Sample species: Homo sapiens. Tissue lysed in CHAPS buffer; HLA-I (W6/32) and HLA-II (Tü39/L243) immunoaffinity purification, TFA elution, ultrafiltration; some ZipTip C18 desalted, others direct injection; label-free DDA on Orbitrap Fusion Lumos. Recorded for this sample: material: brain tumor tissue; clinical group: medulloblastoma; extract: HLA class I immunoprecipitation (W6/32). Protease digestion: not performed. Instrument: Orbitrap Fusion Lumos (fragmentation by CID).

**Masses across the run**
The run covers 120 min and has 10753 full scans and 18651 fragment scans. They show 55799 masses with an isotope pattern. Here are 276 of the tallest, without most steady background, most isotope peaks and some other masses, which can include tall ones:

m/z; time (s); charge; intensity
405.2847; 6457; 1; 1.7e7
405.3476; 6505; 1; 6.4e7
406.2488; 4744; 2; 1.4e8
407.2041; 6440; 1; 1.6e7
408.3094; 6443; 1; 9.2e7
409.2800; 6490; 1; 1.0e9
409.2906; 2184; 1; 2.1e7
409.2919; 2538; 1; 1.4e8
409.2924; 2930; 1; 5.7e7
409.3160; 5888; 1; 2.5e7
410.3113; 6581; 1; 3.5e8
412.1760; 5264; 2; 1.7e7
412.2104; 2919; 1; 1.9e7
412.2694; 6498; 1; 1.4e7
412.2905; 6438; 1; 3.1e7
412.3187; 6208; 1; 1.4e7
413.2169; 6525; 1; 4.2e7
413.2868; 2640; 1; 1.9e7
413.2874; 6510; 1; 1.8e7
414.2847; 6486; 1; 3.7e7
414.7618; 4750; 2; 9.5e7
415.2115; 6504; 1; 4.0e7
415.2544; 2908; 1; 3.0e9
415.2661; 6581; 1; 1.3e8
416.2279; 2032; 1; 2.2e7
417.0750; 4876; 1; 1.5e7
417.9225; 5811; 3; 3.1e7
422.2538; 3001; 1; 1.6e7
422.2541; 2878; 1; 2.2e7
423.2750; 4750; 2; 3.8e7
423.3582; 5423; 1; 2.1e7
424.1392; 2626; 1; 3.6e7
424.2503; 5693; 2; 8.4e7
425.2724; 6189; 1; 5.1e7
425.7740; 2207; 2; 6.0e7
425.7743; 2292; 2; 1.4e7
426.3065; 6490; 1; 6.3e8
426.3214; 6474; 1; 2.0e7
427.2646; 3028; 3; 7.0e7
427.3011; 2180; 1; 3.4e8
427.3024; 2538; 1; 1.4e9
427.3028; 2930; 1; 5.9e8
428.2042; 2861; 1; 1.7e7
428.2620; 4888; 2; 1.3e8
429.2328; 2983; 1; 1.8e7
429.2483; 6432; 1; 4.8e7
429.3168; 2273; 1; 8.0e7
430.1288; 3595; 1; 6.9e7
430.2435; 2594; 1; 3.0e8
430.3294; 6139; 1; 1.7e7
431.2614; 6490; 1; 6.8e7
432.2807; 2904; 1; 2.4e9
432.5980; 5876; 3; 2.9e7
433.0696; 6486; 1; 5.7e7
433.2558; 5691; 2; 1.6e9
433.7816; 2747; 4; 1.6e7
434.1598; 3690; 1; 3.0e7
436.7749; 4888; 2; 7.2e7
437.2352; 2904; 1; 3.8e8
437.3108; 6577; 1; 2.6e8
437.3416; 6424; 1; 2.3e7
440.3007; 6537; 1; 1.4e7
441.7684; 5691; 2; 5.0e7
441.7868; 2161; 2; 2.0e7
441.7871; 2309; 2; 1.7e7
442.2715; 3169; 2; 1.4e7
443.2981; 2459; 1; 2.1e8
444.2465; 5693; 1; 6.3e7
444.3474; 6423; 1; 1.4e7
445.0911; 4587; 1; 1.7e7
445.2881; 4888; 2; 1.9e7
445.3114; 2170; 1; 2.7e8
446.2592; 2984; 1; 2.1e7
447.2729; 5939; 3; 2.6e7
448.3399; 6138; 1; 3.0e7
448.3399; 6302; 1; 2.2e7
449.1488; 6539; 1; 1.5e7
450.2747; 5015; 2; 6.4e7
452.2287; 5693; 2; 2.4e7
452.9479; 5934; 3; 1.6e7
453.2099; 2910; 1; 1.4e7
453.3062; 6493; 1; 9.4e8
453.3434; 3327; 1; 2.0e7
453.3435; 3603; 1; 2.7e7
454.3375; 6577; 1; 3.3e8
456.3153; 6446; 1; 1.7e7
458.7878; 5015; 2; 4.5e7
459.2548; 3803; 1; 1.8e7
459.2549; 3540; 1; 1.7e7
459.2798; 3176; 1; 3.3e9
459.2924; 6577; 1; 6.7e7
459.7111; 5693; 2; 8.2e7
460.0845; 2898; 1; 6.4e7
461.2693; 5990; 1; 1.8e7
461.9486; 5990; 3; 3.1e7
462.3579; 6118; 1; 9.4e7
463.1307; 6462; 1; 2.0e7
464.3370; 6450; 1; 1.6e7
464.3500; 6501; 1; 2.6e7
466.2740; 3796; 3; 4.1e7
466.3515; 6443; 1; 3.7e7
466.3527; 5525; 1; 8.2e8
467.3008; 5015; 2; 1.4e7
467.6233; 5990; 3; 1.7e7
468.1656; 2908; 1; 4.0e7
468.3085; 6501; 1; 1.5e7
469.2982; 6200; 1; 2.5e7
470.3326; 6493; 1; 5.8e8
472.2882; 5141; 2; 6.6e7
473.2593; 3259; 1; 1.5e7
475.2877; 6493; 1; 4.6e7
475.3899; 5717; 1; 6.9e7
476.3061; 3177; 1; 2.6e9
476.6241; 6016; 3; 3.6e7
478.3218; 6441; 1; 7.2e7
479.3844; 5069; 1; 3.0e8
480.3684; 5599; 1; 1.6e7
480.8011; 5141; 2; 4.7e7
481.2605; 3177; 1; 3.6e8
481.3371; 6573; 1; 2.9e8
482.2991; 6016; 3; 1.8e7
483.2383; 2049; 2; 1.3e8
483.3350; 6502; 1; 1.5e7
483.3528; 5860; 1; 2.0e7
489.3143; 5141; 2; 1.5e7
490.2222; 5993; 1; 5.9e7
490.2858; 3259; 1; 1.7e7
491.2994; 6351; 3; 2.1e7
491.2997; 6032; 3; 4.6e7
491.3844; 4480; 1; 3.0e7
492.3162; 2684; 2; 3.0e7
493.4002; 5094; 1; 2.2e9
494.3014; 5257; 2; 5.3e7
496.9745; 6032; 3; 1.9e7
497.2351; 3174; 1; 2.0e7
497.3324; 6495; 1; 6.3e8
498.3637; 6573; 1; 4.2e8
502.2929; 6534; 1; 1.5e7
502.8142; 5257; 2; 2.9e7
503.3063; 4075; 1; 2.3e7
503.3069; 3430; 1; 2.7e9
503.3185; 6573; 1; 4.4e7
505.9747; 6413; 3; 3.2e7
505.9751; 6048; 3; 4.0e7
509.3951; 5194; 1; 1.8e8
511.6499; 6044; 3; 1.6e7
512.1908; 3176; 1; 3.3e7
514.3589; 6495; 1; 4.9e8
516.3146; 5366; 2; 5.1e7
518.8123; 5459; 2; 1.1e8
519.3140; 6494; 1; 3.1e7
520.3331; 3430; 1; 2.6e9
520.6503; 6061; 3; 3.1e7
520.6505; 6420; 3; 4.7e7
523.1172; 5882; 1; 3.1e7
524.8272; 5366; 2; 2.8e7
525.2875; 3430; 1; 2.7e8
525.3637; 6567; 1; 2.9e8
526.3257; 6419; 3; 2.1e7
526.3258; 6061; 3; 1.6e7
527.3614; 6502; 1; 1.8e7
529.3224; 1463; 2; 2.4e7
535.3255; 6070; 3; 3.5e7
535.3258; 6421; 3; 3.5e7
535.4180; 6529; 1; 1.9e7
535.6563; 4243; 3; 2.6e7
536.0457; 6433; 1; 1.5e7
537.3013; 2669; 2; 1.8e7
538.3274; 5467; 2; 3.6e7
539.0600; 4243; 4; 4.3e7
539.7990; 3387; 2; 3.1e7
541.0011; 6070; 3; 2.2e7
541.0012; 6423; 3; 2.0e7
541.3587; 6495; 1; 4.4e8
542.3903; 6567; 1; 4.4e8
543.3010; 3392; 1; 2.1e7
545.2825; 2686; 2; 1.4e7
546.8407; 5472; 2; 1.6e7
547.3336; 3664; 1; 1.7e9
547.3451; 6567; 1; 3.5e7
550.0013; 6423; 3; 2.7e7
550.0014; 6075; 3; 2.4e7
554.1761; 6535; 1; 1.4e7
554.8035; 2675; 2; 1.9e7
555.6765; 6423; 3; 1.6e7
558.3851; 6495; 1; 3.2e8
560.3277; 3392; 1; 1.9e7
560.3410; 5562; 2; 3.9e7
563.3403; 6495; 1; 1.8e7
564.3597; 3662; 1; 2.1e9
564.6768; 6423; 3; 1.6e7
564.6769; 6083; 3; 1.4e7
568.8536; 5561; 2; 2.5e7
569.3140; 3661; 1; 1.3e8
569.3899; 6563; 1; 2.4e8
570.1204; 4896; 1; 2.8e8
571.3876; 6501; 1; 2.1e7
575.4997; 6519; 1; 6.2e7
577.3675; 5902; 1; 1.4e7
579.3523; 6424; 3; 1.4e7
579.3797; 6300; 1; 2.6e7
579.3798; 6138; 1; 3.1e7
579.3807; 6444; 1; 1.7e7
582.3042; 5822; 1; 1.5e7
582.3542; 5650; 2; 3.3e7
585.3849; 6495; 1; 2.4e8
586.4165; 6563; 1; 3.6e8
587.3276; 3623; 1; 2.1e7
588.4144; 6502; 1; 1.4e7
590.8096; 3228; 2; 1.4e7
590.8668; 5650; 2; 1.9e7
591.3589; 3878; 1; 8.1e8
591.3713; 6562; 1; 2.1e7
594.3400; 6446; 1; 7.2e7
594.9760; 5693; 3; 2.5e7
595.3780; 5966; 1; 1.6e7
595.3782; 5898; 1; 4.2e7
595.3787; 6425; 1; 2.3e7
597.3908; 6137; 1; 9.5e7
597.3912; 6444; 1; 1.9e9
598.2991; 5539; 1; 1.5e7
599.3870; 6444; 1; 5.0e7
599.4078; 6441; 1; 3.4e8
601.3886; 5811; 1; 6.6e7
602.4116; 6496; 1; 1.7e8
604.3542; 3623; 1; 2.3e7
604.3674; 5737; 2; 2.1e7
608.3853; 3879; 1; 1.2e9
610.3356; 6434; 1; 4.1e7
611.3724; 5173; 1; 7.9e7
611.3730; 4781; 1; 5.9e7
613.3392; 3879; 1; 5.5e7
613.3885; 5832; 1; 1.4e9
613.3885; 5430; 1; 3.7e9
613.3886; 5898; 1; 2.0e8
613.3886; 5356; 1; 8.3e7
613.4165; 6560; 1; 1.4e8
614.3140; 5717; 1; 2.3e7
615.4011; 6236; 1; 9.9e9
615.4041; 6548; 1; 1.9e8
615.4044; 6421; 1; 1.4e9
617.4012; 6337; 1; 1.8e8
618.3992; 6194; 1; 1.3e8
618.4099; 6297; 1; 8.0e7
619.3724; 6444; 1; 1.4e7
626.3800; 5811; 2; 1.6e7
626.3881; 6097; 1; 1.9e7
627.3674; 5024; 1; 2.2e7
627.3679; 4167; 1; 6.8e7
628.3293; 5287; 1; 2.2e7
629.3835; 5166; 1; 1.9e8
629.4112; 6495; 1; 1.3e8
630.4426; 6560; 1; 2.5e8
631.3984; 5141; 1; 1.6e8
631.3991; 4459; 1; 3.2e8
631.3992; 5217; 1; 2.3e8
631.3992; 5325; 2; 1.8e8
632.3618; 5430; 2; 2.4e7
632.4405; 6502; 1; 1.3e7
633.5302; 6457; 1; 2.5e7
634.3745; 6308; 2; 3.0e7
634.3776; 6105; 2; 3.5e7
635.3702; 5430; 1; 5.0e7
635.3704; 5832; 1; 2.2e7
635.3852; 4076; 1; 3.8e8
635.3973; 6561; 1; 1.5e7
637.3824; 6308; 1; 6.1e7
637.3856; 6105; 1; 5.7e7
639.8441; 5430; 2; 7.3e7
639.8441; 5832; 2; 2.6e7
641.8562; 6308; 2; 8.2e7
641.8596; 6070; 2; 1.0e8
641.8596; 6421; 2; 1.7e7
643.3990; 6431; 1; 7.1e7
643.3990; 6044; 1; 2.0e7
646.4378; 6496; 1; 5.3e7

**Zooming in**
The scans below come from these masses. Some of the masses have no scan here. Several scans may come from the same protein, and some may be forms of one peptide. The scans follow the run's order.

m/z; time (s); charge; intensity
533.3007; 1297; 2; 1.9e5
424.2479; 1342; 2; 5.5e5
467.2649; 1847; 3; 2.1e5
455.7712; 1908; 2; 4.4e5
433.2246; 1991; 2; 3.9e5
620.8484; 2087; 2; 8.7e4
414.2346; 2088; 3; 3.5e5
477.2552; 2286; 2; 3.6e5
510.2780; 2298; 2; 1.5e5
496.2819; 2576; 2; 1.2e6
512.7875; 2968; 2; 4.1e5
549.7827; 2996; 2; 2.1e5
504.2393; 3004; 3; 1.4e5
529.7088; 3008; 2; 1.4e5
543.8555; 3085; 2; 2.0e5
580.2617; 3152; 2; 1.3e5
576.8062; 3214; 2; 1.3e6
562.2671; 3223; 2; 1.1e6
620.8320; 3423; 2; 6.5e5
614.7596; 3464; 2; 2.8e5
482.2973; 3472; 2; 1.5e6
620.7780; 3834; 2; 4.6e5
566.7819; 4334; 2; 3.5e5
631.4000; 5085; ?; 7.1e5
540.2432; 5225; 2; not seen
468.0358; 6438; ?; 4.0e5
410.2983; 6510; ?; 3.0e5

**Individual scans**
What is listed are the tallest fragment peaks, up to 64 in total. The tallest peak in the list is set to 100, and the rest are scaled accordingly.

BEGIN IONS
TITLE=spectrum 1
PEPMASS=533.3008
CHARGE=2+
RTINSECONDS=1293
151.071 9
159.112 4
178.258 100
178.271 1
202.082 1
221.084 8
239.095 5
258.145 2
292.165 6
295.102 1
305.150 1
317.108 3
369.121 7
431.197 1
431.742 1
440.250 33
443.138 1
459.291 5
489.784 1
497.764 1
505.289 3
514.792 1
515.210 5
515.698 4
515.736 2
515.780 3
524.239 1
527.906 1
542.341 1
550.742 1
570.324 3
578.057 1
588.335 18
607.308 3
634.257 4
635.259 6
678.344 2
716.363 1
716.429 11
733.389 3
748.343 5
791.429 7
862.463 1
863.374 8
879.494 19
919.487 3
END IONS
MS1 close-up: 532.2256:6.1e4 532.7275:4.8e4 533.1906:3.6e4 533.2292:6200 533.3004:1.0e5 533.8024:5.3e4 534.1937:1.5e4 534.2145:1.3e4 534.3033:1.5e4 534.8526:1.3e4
Candidates:
1) SVYKEAIQK: secure, 99%
From: Protein O-mannosyl-transferase TMTC2 (TMTC2, Q8N394)
Labelled peaks:
| m/z | ion |
|---|---|
| 459.291 | y4 |
| 588.335 | y5 |
| 716.429 | y6 |
| 879.494 | y7 |
| 440.250 | y7^2 |
| 489.784 | y8^2 |
| 607.308 | b5 |
| 678.344 | b6 |
| 791.429 | b7 |
| 919.487 | b8 |
| 258.145 | y2-NH3 |
| 570.324 | y5-H2O |
| 862.463 | y7-NH3 |
| 159.112 | a2 |

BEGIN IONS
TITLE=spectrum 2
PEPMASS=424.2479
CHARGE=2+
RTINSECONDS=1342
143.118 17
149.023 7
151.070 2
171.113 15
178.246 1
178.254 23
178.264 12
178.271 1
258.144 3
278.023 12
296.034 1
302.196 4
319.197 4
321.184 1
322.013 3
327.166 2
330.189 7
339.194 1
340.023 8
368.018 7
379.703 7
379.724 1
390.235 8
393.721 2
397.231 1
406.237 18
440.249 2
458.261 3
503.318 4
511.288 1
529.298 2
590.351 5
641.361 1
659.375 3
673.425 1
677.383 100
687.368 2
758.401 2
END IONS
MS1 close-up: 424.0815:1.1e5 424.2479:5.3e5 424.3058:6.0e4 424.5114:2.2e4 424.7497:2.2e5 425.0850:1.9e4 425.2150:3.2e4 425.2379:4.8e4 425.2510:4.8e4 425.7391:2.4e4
Candidates:
1) AVSSLATAK: secure, 99%
From: Serine/threonine-protein kinase DCLK1 (DCLK1, O15075)
Labelled peaks:
| m/z | ion |
|---|---|
| 319.197 | y3 |
| 390.235 | y4 |
| 503.318 | y5 |
| 590.351 | y6 |
| 677.383 | y7 |
| 339.194 | y7^2 |
| 171.113 | b2 |
| 258.144 | b3 |
| 458.261 | b5 |
| 529.298 | b6 |
| 659.375 | y7-H2O |
| 330.189 | y7-H2O^2 |
| 379.724 | y8-H2O^2 |
| 327.166 | b4-H2O |
| 440.249 | b5-H2O |
| 511.288 | b6-H2O |
| 143.118 | a2 |

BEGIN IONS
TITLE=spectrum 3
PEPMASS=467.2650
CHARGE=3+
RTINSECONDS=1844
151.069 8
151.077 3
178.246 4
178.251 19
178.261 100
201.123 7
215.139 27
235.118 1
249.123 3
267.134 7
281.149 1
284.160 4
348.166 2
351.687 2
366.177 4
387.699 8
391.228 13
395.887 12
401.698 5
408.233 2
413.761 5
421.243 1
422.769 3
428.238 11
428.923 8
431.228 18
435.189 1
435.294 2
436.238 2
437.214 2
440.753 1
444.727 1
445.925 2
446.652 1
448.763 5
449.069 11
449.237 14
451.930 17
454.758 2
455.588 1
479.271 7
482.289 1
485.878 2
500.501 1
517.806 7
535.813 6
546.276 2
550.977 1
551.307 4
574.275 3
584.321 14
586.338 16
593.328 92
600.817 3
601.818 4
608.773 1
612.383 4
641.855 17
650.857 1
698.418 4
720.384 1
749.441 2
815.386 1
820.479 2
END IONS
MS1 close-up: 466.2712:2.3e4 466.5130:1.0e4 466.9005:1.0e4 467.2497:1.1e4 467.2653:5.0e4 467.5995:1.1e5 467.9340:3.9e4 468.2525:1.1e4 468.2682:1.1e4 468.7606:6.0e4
Candidates:
1) DLHAHKLRVDPV: secure, 99%
From: Hemoglobin subunit alpha (HBA1, P69905) (or a close relative)
Labelled peaks:
| m/z | ion |
|---|---|
| 215.139 | y2 |
| 698.418 | y6 |
| 413.761 | y7^2 |
| 482.289 | y8^2 |
| 517.806 | y9^2 |
| 586.338 | y10^2 |
| 391.228 | y10^3 |
| 428.923 | y11^3 |
| 366.177 | b3 |
| 437.214 | b4 |
| 574.275 | b5 |
| 351.687 | b6^2 |
| 408.233 | b7^2 |
| 535.813 | b9^2 |
| 593.328 | b10^2 |
| 641.855 | b11^2 |
| 348.166 | b3-H2O |
| 584.321 | b10-H2O^2 |
| 201.123 | a2 |
| 546.276 | a5 |

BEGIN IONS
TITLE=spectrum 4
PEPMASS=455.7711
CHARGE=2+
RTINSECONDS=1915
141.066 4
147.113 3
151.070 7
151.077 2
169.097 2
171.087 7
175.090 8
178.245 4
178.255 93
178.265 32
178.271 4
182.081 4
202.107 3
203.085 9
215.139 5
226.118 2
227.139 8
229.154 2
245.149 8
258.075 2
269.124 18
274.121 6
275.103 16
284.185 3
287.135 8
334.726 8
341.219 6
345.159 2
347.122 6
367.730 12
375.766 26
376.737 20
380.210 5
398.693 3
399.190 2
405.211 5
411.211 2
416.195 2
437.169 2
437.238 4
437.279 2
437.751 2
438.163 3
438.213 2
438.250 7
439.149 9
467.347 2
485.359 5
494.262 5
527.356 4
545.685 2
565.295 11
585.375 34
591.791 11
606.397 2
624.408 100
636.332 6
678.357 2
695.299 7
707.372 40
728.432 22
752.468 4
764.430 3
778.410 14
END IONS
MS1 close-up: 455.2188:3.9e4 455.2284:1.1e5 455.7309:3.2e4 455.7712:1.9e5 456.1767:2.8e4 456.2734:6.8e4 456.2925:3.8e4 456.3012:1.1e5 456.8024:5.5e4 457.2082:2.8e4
Candidates:
1) GTQPGPLLK: secure, 99%
From: Inter-alpha-trypsin inhibitor heavy chain H5 (ITIH5, Q86UX2)
Labelled peaks:
| m/z | ion |
|---|---|
| 147.113 | y1 |
| 527.356 | y5 |
| 624.408 | y6 |
| 752.468 | y7 |
| 376.737 | y7^2 |
| 287.135 | b3 |
| 764.430 | b8 |
| 141.066 | b2-H2O |
| 269.124 | b3-H2O |
Probably co-isolated: MAAAAFAEK/2 at m/z 455.23, with b2 203.085, b3 274.121, b4 345.159, b5 416.195, y4 494.262, y5 565.295, y6 636.332, y7 707.372, y8 778.410

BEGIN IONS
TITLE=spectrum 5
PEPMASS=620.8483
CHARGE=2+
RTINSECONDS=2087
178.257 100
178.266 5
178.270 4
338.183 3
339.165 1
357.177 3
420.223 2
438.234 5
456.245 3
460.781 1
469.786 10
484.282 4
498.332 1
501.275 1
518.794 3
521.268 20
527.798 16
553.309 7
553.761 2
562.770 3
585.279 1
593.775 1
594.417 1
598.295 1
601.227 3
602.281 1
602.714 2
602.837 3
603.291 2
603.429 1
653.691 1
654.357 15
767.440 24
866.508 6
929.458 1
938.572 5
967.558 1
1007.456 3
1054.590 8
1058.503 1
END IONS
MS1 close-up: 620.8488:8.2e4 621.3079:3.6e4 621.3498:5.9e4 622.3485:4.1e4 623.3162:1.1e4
Candidates:
1) SVSTVLTSKYR: secure, 99%
From: Hemoglobin subunit alpha (HBA1, P69905) (or a close relative)
Labelled peaks:
| m/z | ion |
|---|---|
| 338.183 | y2 |
| 553.309 | y4 |
| 654.357 | y5 |
| 767.440 | y6 |
| 866.508 | y7 |
| 967.558 | y8 |
| 484.282 | y8^2 |
| 1054.590 | y9 |
| 527.798 | y9^2 |
| 518.794 | y9-H2O^2 |
| 357.177 | b4-H2O |
| 456.245 | b5-H2O |

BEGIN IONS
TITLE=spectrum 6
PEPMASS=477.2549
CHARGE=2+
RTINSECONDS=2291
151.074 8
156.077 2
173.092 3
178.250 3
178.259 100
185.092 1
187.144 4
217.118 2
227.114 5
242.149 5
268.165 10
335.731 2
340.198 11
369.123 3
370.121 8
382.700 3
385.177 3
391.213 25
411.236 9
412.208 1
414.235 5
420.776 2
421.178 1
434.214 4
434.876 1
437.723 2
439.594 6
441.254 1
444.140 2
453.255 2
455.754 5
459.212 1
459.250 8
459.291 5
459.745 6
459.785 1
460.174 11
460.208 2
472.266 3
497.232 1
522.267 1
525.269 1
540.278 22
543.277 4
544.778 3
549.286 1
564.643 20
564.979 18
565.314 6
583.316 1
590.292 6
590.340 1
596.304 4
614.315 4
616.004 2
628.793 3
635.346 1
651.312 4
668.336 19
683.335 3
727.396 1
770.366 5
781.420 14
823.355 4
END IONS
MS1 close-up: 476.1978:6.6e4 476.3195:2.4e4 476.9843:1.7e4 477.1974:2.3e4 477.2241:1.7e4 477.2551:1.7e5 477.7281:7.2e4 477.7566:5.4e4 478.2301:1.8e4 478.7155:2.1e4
Candidates:
1) ATLQEALAH: secure, 99%
From: Nuclear mitotic apparatus protein 1 (NUMA1, Q14980)
Labelled peaks:
| m/z | ion |
|---|---|
| 156.077 | y1 |
| 227.114 | y2 |
| 340.198 | y3 |
| 411.236 | y4 |
| 540.278 | y5 |
| 668.336 | y6 |
| 781.420 | y7 |
| 391.213 | y7^2 |
| 173.092 | b2 |
| 414.235 | b4 |
| 543.277 | b5 |
| 614.315 | b6 |
| 727.396 | b7 |
| 522.267 | y5-H2O |
| 651.312 | y6-NH3 |
| 382.700 | y7-NH3^2 |
| 268.165 | b3-H2O |
| 525.269 | b5-H2O |
| 596.304 | b6-H2O |

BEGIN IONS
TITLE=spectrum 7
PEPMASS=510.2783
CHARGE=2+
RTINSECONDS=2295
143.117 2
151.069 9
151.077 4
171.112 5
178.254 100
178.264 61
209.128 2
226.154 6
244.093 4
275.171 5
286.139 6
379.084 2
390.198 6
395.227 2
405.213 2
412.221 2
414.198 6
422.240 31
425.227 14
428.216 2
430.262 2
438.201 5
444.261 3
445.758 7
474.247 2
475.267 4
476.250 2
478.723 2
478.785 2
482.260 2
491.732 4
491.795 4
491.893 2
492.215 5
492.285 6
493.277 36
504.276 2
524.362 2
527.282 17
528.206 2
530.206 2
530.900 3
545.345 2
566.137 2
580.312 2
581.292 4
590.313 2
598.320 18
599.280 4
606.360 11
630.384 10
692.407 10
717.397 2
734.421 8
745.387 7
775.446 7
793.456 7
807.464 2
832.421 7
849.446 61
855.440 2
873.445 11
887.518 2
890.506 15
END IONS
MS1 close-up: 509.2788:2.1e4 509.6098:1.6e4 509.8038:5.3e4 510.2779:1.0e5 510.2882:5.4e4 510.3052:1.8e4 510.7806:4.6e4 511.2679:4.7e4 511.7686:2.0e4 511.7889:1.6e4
Candidates:
1) AVDQIAFQK: secure, 99%
From: Fanconi anemia group D2 protein (FANCD2, Q9BXW9)
Labelled peaks:
| m/z | ion |
|---|---|
| 275.171 | y2 |
| 422.240 | y3 |
| 493.277 | y4 |
| 606.360 | y5 |
| 734.421 | y6 |
| 849.446 | y7 |
| 425.227 | y7^2 |
| 171.112 | b2 |
| 286.139 | b3 |
| 414.198 | b4 |
| 527.282 | b5 |
| 598.320 | b6 |
| 745.387 | b7 |
| 873.445 | b8 |
| 405.213 | y3-NH3 |
| 475.267 | y4-H2O |
| 476.250 | y4-NH3 |
| 717.397 | y6-NH3 |
| 832.421 | y7-NH3 |
| 580.312 | b6-H2O |
| 581.292 | b6-NH3 |
| 855.440 | b8-H2O |
| 143.117 | a2 |
| 244.093 | internal-DQ |
| 428.216 | internal-DQIA |

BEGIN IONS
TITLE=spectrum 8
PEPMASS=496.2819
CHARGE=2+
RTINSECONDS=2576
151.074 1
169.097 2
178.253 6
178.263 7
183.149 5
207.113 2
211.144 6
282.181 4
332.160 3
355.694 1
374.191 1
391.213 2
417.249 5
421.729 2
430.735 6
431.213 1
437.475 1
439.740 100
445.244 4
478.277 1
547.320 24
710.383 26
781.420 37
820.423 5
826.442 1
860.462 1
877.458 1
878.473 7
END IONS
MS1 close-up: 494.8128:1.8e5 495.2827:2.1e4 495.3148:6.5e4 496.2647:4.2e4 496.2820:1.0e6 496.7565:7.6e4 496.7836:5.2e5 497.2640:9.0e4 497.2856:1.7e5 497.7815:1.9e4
Candidates:
1) LPAYGRTTL: secure, 99%
From: Dematin (DMTN, Q08495)
Labelled peaks:
| m/z | ion |
|---|---|
| 547.320 | y5 |
| 710.383 | y6 |
| 355.694 | y6^2 |
| 781.420 | y7 |
| 391.213 | y7^2 |
| 878.473 | y8 |
| 439.740 | y8^2 |
| 211.144 | b2 |
| 282.181 | b3 |
| 445.244 | b4 |
| 860.462 | b8 |
| 430.735 | b8^2 |
| 421.729 | b8-H2O^2 |
| 183.149 | a2 |
| 417.249 | a4 |
| 169.097 | internal-PA |
| 332.160 | internal-PAY |

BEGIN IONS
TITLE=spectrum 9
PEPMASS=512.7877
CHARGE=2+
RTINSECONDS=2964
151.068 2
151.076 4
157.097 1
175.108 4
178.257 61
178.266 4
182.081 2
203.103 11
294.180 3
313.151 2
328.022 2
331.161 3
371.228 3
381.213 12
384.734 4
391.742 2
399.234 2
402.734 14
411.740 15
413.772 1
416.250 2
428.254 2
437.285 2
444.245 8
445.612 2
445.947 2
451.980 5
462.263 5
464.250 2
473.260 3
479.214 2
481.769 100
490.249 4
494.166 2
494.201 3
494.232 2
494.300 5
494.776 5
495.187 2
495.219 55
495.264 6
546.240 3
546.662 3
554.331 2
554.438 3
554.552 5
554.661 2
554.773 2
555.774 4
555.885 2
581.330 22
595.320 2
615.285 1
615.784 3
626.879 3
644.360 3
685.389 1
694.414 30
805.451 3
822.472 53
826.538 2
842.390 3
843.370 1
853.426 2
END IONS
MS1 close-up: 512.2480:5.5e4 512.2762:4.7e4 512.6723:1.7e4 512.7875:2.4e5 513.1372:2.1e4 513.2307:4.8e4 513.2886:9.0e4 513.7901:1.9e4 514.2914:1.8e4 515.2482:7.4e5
Candidates:
1) TTQLSLSFK: secure, 99%
From: NADH-ubiquinone oxidoreductase chain 5 (MT-ND5, P03915)
Labelled peaks:
| m/z | ion |
|---|---|
| 294.180 | y2 |
| 381.213 | y3 |
| 494.300 | y4 |
| 581.330 | y5 |
| 694.414 | y6 |
| 822.472 | y7 |
| 411.740 | y7^2 |
| 462.263 | y8^2 |
| 203.103 | b2 |
| 331.161 | b3 |
| 444.245 | b4 |
| 644.360 | b6 |
| 805.451 | y7-NH3 |
| 402.734 | y7-H2O^2 |
| 313.151 | b3-H2O |
| 175.108 | a2 |
| 416.250 | a4 |

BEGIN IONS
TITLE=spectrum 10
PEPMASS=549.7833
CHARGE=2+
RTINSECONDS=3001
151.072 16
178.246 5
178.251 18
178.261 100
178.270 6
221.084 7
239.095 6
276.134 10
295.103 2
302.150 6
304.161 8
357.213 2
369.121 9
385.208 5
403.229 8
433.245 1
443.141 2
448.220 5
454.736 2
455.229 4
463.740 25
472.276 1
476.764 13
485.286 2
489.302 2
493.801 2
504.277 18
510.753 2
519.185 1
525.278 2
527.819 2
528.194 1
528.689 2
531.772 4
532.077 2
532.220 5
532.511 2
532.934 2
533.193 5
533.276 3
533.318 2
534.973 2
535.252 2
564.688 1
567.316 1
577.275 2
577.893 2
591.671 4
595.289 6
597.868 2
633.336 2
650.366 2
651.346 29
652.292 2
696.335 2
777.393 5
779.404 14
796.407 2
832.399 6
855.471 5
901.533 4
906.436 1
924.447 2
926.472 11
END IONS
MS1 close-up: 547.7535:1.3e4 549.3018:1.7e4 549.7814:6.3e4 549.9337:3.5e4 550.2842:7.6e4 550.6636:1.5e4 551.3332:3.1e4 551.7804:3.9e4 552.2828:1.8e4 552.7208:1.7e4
Candidates:
1) ATFQFTVER: secure, 99%
From: Ubiquitin carboxyl-terminal hydrolase 7 (USP7, Q93009)
Labelled peaks:
| m/z | ion |
|---|---|
| 304.161 | y2 |
| 403.229 | y3 |
| 504.277 | y4 |
| 651.346 | y5 |
| 779.404 | y6 |
| 926.472 | y7 |
| 463.740 | y7^2 |
| 448.220 | b4 |
| 595.289 | b5 |
| 696.335 | b6 |
| 924.447 | b8 |
| 633.336 | y5-H2O |
| 454.736 | y7-H2O^2 |
| 455.229 | y7-NH3^2 |
| 302.150 | b3-H2O |
| 577.275 | b5-H2O |
| 777.393 | b7-H2O |
| 906.436 | b8-H2O |

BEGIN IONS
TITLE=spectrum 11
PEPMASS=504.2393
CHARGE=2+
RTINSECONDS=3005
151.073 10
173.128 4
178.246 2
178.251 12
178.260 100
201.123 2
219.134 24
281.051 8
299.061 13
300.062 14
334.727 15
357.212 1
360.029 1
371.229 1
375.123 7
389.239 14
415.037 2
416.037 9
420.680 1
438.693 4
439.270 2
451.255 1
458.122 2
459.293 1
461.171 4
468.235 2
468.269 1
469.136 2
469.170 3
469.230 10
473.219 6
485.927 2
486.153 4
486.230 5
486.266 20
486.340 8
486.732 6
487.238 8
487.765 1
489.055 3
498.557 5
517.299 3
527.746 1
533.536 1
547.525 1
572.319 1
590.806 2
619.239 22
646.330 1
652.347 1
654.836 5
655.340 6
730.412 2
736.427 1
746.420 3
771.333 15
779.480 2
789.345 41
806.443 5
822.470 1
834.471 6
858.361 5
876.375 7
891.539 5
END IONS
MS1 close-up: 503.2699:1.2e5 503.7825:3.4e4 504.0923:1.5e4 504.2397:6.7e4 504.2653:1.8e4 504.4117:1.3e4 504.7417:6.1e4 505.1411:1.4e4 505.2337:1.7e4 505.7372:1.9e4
Candidates:
1) SPM(+15.99)EGTGISL: favoured, 80%
2) something unlisted: outside chance, 20%
From: Nuclear receptor coactivator 1 (NCOA1, Q15788), if the peptide is right
Labelled peaks:
| m/z | ion |
|---|---|
| 219.134 | y2 |
| 389.239 | y4 |
| 461.171 | b4 |
| 619.239 | b6 |
| 789.345 | b8 |
| 876.375 | b9 |
| 201.123 | y2-H2O |
| 371.229 | y4-H2O |
| 771.333 | b8-H2O |
| 858.361 | b9-H2O |

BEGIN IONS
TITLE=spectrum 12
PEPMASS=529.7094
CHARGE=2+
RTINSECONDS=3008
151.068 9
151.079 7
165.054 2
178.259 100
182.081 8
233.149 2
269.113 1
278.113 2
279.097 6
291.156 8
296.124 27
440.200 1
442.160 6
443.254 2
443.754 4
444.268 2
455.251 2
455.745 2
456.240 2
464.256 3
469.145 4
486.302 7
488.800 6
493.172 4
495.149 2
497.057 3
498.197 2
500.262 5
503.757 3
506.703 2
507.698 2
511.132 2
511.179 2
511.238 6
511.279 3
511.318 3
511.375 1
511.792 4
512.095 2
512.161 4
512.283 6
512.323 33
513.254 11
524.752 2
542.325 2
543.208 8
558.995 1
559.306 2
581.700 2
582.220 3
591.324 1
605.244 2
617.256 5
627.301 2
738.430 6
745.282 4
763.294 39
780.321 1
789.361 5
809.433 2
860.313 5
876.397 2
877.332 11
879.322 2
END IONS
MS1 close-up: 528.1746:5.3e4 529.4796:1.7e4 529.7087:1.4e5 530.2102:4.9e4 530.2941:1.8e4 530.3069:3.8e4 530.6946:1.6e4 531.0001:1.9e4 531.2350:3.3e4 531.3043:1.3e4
Candidates:
1) YDYTGYNY: secure, 99%
From: Heterogeneous nuclear ribonucleoprotein D-like (HNRNPDL, O14979)
Labelled peaks:
| m/z | ion |
|---|---|
| 182.081 | y1 |
| 296.124 | y2 |
| 617.256 | y5 |
| 780.321 | y6 |
| 279.097 | b2 |
| 442.160 | b3 |
| 543.208 | b4 |
| 763.294 | b6 |
| 877.332 | b7 |
| 278.113 | y2-H2O |
| 498.197 | y4-H2O |
| 582.220 | b5-H2O |
| 745.282 | b6-H2O |
| 860.313 | b7-NH3 |

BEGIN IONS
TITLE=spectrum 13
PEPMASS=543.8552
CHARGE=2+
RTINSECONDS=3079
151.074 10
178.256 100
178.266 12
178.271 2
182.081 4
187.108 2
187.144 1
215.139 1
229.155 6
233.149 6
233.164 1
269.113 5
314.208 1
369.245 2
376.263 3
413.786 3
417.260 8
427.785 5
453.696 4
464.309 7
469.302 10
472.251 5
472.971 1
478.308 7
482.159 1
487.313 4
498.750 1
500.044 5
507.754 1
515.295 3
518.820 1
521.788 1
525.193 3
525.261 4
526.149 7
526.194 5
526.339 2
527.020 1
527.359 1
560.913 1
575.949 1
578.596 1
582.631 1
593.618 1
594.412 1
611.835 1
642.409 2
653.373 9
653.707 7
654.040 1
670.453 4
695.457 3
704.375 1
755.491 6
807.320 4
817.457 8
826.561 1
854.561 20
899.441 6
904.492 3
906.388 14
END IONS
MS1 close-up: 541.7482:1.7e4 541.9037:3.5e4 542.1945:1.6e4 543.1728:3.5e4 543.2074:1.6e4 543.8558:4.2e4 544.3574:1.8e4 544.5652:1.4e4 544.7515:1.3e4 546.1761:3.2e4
Candidates:
1) FIRPKLVTI: secure, 99%
From: Serine/threonine-protein kinase DCLK1 (DCLK1, O15075)
Labelled peaks:
| m/z | ion |
|---|---|
| 233.149 | y2 |
| 670.453 | y6 |
| 826.561 | y7 |
| 413.786 | y7^2 |
| 417.260 | b3 |
| 642.409 | b5 |
| 755.491 | b6 |
| 854.561 | b7 |
| 427.785 | b7^2 |
| 478.308 | b8^2 |
| 215.139 | y2-H2O |
| 314.208 | y3-H2O |
| 369.245 | b6-H2O^2 |
| 469.302 | b8-H2O^2 |
| 233.164 | a2 |

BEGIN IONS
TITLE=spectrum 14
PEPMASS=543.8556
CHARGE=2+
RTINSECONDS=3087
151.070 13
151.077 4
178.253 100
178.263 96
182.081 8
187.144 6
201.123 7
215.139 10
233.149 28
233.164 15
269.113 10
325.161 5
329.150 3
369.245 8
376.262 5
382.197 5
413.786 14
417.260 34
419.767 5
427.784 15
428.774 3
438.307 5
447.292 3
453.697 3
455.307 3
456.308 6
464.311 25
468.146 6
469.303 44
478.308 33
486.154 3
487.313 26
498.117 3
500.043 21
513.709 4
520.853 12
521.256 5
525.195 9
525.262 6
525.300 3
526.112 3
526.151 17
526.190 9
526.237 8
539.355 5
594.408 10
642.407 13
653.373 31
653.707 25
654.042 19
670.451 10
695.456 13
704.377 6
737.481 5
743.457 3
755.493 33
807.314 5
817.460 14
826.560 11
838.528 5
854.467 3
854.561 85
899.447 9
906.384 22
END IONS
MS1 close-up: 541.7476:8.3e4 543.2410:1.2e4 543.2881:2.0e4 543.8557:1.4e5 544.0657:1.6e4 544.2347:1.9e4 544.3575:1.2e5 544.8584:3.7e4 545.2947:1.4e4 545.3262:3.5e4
The same precursor as scan 13 and at about the same time. The peaks in common include that scan's b3, b5, b6, b7, b7^2, b8^2, y2 and y6.
Candidates:
1) FIRPKLVTI: secure, 99%
From: Serine/threonine-protein kinase DCLK1 (DCLK1, O15075)
Labelled peaks:
| m/z | ion |
|---|---|
| 233.149 | y2 |
| 670.451 | y6 |
| 417.260 | b3 |
| 642.407 | b5 |
| 755.493 | b6 |
| 854.561 | b7 |
| 427.784 | b7^2 |
| 478.308 | b8^2 |
| 215.139 | y2-H2O |
| 737.481 | b6-H2O |
| 369.245 | b6-H2O^2 |
| 469.303 | b8-H2O^2 |
| 233.164 | a2 |
| 438.307 | internal-PKLV |
| 539.355 | internal-PKLVT |

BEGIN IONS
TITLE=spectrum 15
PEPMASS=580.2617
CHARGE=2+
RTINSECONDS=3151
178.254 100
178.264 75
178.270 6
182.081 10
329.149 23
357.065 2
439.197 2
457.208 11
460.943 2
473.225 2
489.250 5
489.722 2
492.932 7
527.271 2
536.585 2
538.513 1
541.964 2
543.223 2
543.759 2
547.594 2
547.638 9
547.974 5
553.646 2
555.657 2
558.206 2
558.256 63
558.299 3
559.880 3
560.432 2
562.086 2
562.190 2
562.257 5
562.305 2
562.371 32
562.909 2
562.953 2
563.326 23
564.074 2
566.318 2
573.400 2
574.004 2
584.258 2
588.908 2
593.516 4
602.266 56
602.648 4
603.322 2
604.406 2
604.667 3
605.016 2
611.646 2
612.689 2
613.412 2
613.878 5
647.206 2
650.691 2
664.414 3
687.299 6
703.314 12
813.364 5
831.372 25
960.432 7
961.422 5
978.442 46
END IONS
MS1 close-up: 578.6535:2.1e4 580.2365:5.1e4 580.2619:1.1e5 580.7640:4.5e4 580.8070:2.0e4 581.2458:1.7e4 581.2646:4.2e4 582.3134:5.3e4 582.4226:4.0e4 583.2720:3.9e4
Candidates:
1) LTEEETQFY: secure, 99%
From: Serine/threonine-protein kinase 38 (STK38, Q15208) (or a close relative)
Labelled peaks:
| m/z | ion |
|---|---|
| 182.081 | y1 |
| 329.149 | y2 |
| 457.208 | y3 |
| 558.256 | y4 |
| 687.299 | y5 |
| 473.225 | b4 |
| 602.266 | b5 |
| 703.314 | b6 |
| 831.372 | b7 |
| 978.442 | b8 |
| 439.197 | y3-H2O |
| 584.258 | b5-H2O |
| 813.364 | b7-H2O |
| 960.432 | b8-H2O |
| 961.422 | b8-NH3 |

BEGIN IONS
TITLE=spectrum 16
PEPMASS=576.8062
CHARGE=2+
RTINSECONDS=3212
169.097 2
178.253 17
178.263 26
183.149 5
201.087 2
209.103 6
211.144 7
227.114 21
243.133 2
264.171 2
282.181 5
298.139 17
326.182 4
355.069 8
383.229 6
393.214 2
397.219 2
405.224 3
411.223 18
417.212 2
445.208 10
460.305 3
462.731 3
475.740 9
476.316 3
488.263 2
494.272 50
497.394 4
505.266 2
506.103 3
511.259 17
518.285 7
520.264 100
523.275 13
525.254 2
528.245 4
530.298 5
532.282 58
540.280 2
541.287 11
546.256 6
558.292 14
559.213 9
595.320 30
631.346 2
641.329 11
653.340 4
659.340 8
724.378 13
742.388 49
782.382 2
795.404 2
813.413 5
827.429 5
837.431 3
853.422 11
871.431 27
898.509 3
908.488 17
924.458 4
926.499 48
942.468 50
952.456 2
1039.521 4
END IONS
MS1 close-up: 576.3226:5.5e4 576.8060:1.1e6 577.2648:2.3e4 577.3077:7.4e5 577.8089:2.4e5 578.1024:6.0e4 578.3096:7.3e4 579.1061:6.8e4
Candidates:
1) LPAEFTPAVHA: secure, 99%
From: Hemoglobin subunit alpha (HBA1, P69905) (or a close relative)
Labelled peaks:
| m/z | ion |
|---|---|
| 227.114 | y2 |
| 326.182 | y3 |
| 397.219 | y4 |
| 494.272 | y5 |
| 595.320 | y6 |
| 742.388 | y7 |
| 871.431 | y8 |
| 942.468 | y9 |
| 1039.521 | y10 |
| 520.264 | y10^2 |
| 211.144 | b2 |
| 282.181 | b3 |
| 411.223 | b4 |
| 558.292 | b5 |
| 659.340 | b6 |
| 827.429 | b8 |
| 926.499 | b9 |
| 532.282 | b10^2 |
| 209.103 | y2-H2O |
| 724.378 | y7-H2O |
| 853.422 | y8-H2O |
| 924.458 | y9-H2O |
| 462.731 | y9-H2O^2 |
| 511.259 | y10-H2O^2 |
| 264.171 | b3-H2O |
| 393.214 | b4-H2O |
| 540.280 | b5-H2O |
| 641.329 | b6-H2O |
| 908.488 | b9-H2O |
| 523.275 | b10-H2O^2 |
| 183.149 | a2 |
| 383.229 | a4 |
| 530.298 | a5 |
| 631.346 | a6 |
| 898.509 | a9 |
| 169.097 | internal-PA |
| 201.087 | internal-AE |
| 298.139 | internal-PAE |
| 405.224 | internal-PAVH |
| 417.212 | internal-FTPA |
| 445.208 | internal-PAEF |
| 546.256 | internal-PAEFT |

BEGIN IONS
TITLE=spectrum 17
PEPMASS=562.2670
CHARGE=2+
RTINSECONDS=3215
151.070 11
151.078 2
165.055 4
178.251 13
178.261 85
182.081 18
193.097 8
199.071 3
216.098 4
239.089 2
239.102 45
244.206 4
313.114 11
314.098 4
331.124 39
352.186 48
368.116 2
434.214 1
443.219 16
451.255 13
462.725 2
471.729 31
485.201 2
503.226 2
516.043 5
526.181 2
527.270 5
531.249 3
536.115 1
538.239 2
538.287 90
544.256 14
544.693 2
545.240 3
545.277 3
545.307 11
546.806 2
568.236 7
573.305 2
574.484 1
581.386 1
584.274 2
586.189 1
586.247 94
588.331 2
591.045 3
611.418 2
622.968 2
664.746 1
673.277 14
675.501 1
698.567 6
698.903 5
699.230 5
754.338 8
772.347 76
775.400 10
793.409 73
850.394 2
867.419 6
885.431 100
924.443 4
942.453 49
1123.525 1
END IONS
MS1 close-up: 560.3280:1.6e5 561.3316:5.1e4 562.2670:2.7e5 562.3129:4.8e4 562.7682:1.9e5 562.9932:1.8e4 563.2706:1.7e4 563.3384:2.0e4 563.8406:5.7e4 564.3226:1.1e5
Candidates:
1) QSDPGTSVLGY: secure, 99%
From: Seizure protein 6 homolog (SEZ6, Q53EL9)
Labelled peaks:
| m/z | ion |
|---|---|
| 182.081 | y1 |
| 239.102 | y2 |
| 352.186 | y3 |
| 451.255 | y4 |
| 538.287 | y5 |
| 793.409 | y8 |
| 216.098 | b2 |
| 331.124 | b3 |
| 485.201 | b5 |
| 586.247 | b6 |
| 673.277 | b7 |
| 772.347 | b8 |
| 885.431 | b9 |
| 942.453 | b10 |
| 775.400 | y8-H2O |
| 199.071 | b2-NH3 |
| 313.114 | b3-H2O |
| 314.098 | b3-NH3 |
| 568.236 | b6-H2O |
| 754.338 | b8-H2O |
| 867.419 | b9-H2O |
| 924.443 | b10-H2O |
| 1123.525 | prec |

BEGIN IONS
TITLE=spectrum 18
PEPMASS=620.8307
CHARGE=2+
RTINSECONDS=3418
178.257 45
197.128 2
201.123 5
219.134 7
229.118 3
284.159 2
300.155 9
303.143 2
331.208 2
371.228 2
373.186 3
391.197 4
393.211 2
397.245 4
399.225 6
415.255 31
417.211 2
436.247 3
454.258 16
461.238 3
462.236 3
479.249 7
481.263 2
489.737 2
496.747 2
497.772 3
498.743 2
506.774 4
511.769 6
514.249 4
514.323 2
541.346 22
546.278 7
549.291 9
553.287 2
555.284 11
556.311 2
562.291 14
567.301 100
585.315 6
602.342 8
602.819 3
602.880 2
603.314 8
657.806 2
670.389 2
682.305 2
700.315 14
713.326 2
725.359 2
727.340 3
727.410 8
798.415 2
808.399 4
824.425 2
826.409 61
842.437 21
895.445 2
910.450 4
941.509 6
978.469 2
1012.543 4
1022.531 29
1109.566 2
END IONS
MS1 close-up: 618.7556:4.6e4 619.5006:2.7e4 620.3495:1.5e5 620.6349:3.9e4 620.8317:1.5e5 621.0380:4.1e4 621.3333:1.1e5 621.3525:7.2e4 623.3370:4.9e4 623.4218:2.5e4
Candidates:
1) DIAVDGEPLGRV: secure, 99%
From: Peptidyl-prolyl cis-trans isomerase A (PPIA, P62937)
Labelled peaks:
| m/z | ion |
|---|---|
| 331.208 | y3 |
| 541.346 | y5 |
| 670.389 | y6 |
| 727.410 | y7 |
| 842.437 | y8 |
| 941.509 | y9 |
| 1012.543 | y10 |
| 506.774 | y10^2 |
| 229.118 | b2 |
| 300.155 | b3 |
| 399.225 | b4 |
| 514.249 | b5 |
| 700.315 | b7 |
| 910.450 | b9 |
| 562.291 | b11^2 |
| 824.425 | y8-H2O |
| 497.772 | y10-H2O^2 |
| 682.305 | b7-H2O |
| 553.287 | b11-H2O^2 |
| 201.123 | a2 |
| 371.228 | a4 |

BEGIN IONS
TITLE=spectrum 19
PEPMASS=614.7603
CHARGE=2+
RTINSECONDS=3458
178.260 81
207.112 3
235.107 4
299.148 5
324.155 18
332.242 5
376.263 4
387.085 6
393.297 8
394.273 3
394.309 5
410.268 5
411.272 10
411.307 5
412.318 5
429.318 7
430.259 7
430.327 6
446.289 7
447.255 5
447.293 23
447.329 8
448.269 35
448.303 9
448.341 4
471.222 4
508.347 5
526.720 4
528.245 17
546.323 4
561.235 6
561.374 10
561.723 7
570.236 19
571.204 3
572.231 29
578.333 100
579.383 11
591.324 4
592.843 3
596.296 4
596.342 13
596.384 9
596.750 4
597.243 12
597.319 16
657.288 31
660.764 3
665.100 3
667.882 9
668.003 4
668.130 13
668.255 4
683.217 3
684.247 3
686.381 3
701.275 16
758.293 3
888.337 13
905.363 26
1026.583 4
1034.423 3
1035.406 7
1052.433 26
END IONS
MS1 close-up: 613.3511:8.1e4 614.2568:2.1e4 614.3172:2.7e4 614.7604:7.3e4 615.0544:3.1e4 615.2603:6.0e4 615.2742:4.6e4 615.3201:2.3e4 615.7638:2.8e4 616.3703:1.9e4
Candidates:
1) VNDNEEGFFSA: secure, 99%
From: Fibrinogen beta chain (FGB, P02675)
Labelled peaks:
| m/z | ion |
|---|---|
| 324.155 | y3 |
| 471.222 | y4 |
| 528.245 | y5 |
| 657.288 | y6 |
| 572.231 | b5 |
| 701.275 | b6 |
| 758.293 | b7 |
| 905.363 | b8 |
| 1052.433 | b9 |
| 684.247 | b6-NH3 |
| 888.337 | b8-NH3 |
| 1034.423 | b9-H2O |
| 1035.406 | b9-NH3 |

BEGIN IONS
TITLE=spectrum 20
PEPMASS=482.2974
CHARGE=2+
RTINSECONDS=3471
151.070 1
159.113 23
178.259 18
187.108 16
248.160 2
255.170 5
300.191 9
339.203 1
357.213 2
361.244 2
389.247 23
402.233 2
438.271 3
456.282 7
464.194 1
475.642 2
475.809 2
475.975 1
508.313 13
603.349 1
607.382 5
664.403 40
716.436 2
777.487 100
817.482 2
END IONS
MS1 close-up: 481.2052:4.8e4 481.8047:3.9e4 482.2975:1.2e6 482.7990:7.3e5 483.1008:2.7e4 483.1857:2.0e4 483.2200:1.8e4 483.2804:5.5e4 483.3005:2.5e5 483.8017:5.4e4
Candidates:
1) SVIGVFITK: secure, 99%
From: Sodium/potassium/calcium exchanger 3 (SLC24A3, Q9HC58)
Labelled peaks:
| m/z | ion |
|---|---|
| 248.160 | y2 |
| 361.244 | y3 |
| 508.313 | y4 |
| 607.382 | y5 |
| 664.403 | y6 |
| 777.487 | y7 |
| 389.247 | y7^2 |
| 187.108 | b2 |
| 300.191 | b3 |
| 357.213 | b4 |
| 456.282 | b5 |
| 603.349 | b6 |
| 716.436 | b7 |
| 817.482 | b8 |
| 339.203 | b4-H2O |
| 438.271 | b5-H2O |
| 159.113 | a2 |

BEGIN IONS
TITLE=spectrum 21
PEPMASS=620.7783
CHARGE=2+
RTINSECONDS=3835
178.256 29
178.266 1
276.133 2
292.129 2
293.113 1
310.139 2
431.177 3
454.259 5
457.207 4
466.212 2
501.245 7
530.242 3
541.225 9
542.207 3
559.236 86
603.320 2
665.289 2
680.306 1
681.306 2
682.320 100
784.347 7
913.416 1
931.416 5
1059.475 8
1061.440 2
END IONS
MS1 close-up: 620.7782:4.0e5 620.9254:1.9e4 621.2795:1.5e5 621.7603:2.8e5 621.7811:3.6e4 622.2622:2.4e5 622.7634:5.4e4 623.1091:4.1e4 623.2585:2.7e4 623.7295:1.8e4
Candidates:
1) QSDDLPQFQY: probable, 90%
From: Stonin-1 (STON1, Q9Y6Q2)
Labelled peaks:
| m/z | ion |
|---|---|
| 310.139 | y2 |
| 457.207 | y3 |
| 682.320 | y5 |
| 559.236 | b5 |
| 784.347 | b7 |
| 931.416 | b8 |
| 1059.475 | b9 |
| 292.129 | y2-H2O |
| 293.113 | y2-NH3 |
| 665.289 | y5-NH3 |
| 541.225 | b5-H2O |
| 542.207 | b5-NH3 |
| 276.133 | internal-QF |
| 431.177 | internal-SDDL |
| 501.245 | internal-PQFQ |

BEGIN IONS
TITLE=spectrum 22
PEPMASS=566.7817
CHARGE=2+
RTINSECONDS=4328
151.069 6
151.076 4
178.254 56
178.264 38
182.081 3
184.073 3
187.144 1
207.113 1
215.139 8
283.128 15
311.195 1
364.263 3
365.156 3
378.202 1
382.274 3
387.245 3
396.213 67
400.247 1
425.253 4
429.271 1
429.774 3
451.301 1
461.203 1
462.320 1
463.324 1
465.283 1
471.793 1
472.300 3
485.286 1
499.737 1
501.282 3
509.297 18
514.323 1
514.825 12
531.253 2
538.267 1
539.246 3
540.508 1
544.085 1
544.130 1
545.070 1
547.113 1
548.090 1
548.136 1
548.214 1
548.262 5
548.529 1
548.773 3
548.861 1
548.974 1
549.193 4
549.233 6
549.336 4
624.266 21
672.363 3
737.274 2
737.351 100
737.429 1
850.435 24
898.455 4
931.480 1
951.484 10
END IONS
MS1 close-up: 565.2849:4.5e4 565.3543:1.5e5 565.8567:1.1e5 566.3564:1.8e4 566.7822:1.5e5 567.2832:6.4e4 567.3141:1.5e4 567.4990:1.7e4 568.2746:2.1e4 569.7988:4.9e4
Candidates:
1) AYPEYLITY: secure, 99%
From: Poly [ADP-ribose] polymerase tankyrase-1 (TNKS, O95271) (or a close relative)
Labelled peaks:
| m/z | ion |
|---|---|
| 182.081 | y1 |
| 283.128 | y2 |
| 396.213 | y3 |
| 509.297 | y4 |
| 672.363 | y5 |
| 898.455 | y7 |
| 461.203 | b4 |
| 624.266 | b5 |
| 737.351 | b6 |
| 850.435 | b7 |
| 951.484 | b8 |
| 378.202 | y3-H2O |
| 207.113 | a2 |
| 187.144 | internal-IT-CO |
| 215.139 | internal-IT |

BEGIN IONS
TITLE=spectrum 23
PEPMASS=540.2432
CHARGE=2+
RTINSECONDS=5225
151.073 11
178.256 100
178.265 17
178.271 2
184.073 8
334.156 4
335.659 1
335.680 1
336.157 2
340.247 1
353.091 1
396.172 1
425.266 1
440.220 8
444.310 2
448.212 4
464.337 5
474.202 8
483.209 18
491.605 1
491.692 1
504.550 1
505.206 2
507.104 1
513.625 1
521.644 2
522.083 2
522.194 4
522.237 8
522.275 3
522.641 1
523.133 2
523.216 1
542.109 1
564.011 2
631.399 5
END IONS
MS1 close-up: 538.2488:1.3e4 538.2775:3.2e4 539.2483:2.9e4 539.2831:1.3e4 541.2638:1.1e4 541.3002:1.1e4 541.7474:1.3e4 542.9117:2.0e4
Candidates: no reliable match

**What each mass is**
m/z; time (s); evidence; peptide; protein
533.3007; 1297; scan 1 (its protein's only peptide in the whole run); SVYKEAIQK; TMTC2 (rests on one peptide)
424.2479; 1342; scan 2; AVSSLATAK; DCLK1
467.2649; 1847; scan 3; DLHAHKLRVDPV; HBA1 (or a close relative)
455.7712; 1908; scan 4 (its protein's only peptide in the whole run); GTQPGPLLK; ITIH5 (rests on one peptide)
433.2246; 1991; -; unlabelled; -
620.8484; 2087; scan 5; SVSTVLTSKYR; HBA1 (or a close relative)
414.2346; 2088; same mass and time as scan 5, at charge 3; SVSTVLTSKYR; HBA1 (or a close relative)
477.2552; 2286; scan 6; ATLQEALAH; NUMA1
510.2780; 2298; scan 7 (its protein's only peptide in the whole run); AVDQIAFQK; FANCD2 (rests on one peptide)
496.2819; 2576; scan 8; LPAYGRTTL; DMTN
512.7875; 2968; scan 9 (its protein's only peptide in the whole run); TTQLSLSFK; MT-ND5 (rests on one peptide)
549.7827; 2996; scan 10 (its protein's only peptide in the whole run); ATFQFTVER; USP7 (rests on one peptide)
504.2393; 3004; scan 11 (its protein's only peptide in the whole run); SPM(+15.99)EGTGISL (uncertain); NCOA1, if the peptide is right (rests on one peptide)
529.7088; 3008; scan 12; YDYTGYNY; HNRNPDL
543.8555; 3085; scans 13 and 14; FIRPKLVTI; DCLK1
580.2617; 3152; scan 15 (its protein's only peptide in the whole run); LTEEETQFY; STK38 (or a close relative) (rests on one peptide)
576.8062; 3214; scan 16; LPAEFTPAVHA; HBA1 (or a close relative)
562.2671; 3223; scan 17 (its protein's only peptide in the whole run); QSDPGTSVLGY; SEZ6 (rests on one peptide)
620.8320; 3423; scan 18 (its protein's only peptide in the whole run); DIAVDGEPLGRV; PPIA (rests on one peptide)
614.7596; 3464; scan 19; VNDNEEGFFSA; FGB
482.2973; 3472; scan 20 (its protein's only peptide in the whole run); SVIGVFITK; SLC24A3 (rests on one peptide)
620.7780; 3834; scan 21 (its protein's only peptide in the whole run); QSDDLPQFQY; STON1 (rests on one peptide)
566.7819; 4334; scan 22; AYPEYLITY; TNKS (or a close relative)
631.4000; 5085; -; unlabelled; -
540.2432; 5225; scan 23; unlabelled; -
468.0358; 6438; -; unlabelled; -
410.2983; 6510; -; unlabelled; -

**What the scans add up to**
- Scans 2, 13 and 14: 2 peptides of Serine/threonine-protein kinase DCLK1 (DCLK1, O15075). These scans cover residues 162-170 and 182-190 of its 740 residues.
- Scans 3, 5 and 16: 3 peptides of Hemoglobin subunit alpha (HBA1, P69905). These scans cover residues 86-97, 114-124 and 132-142 of its 142 residues.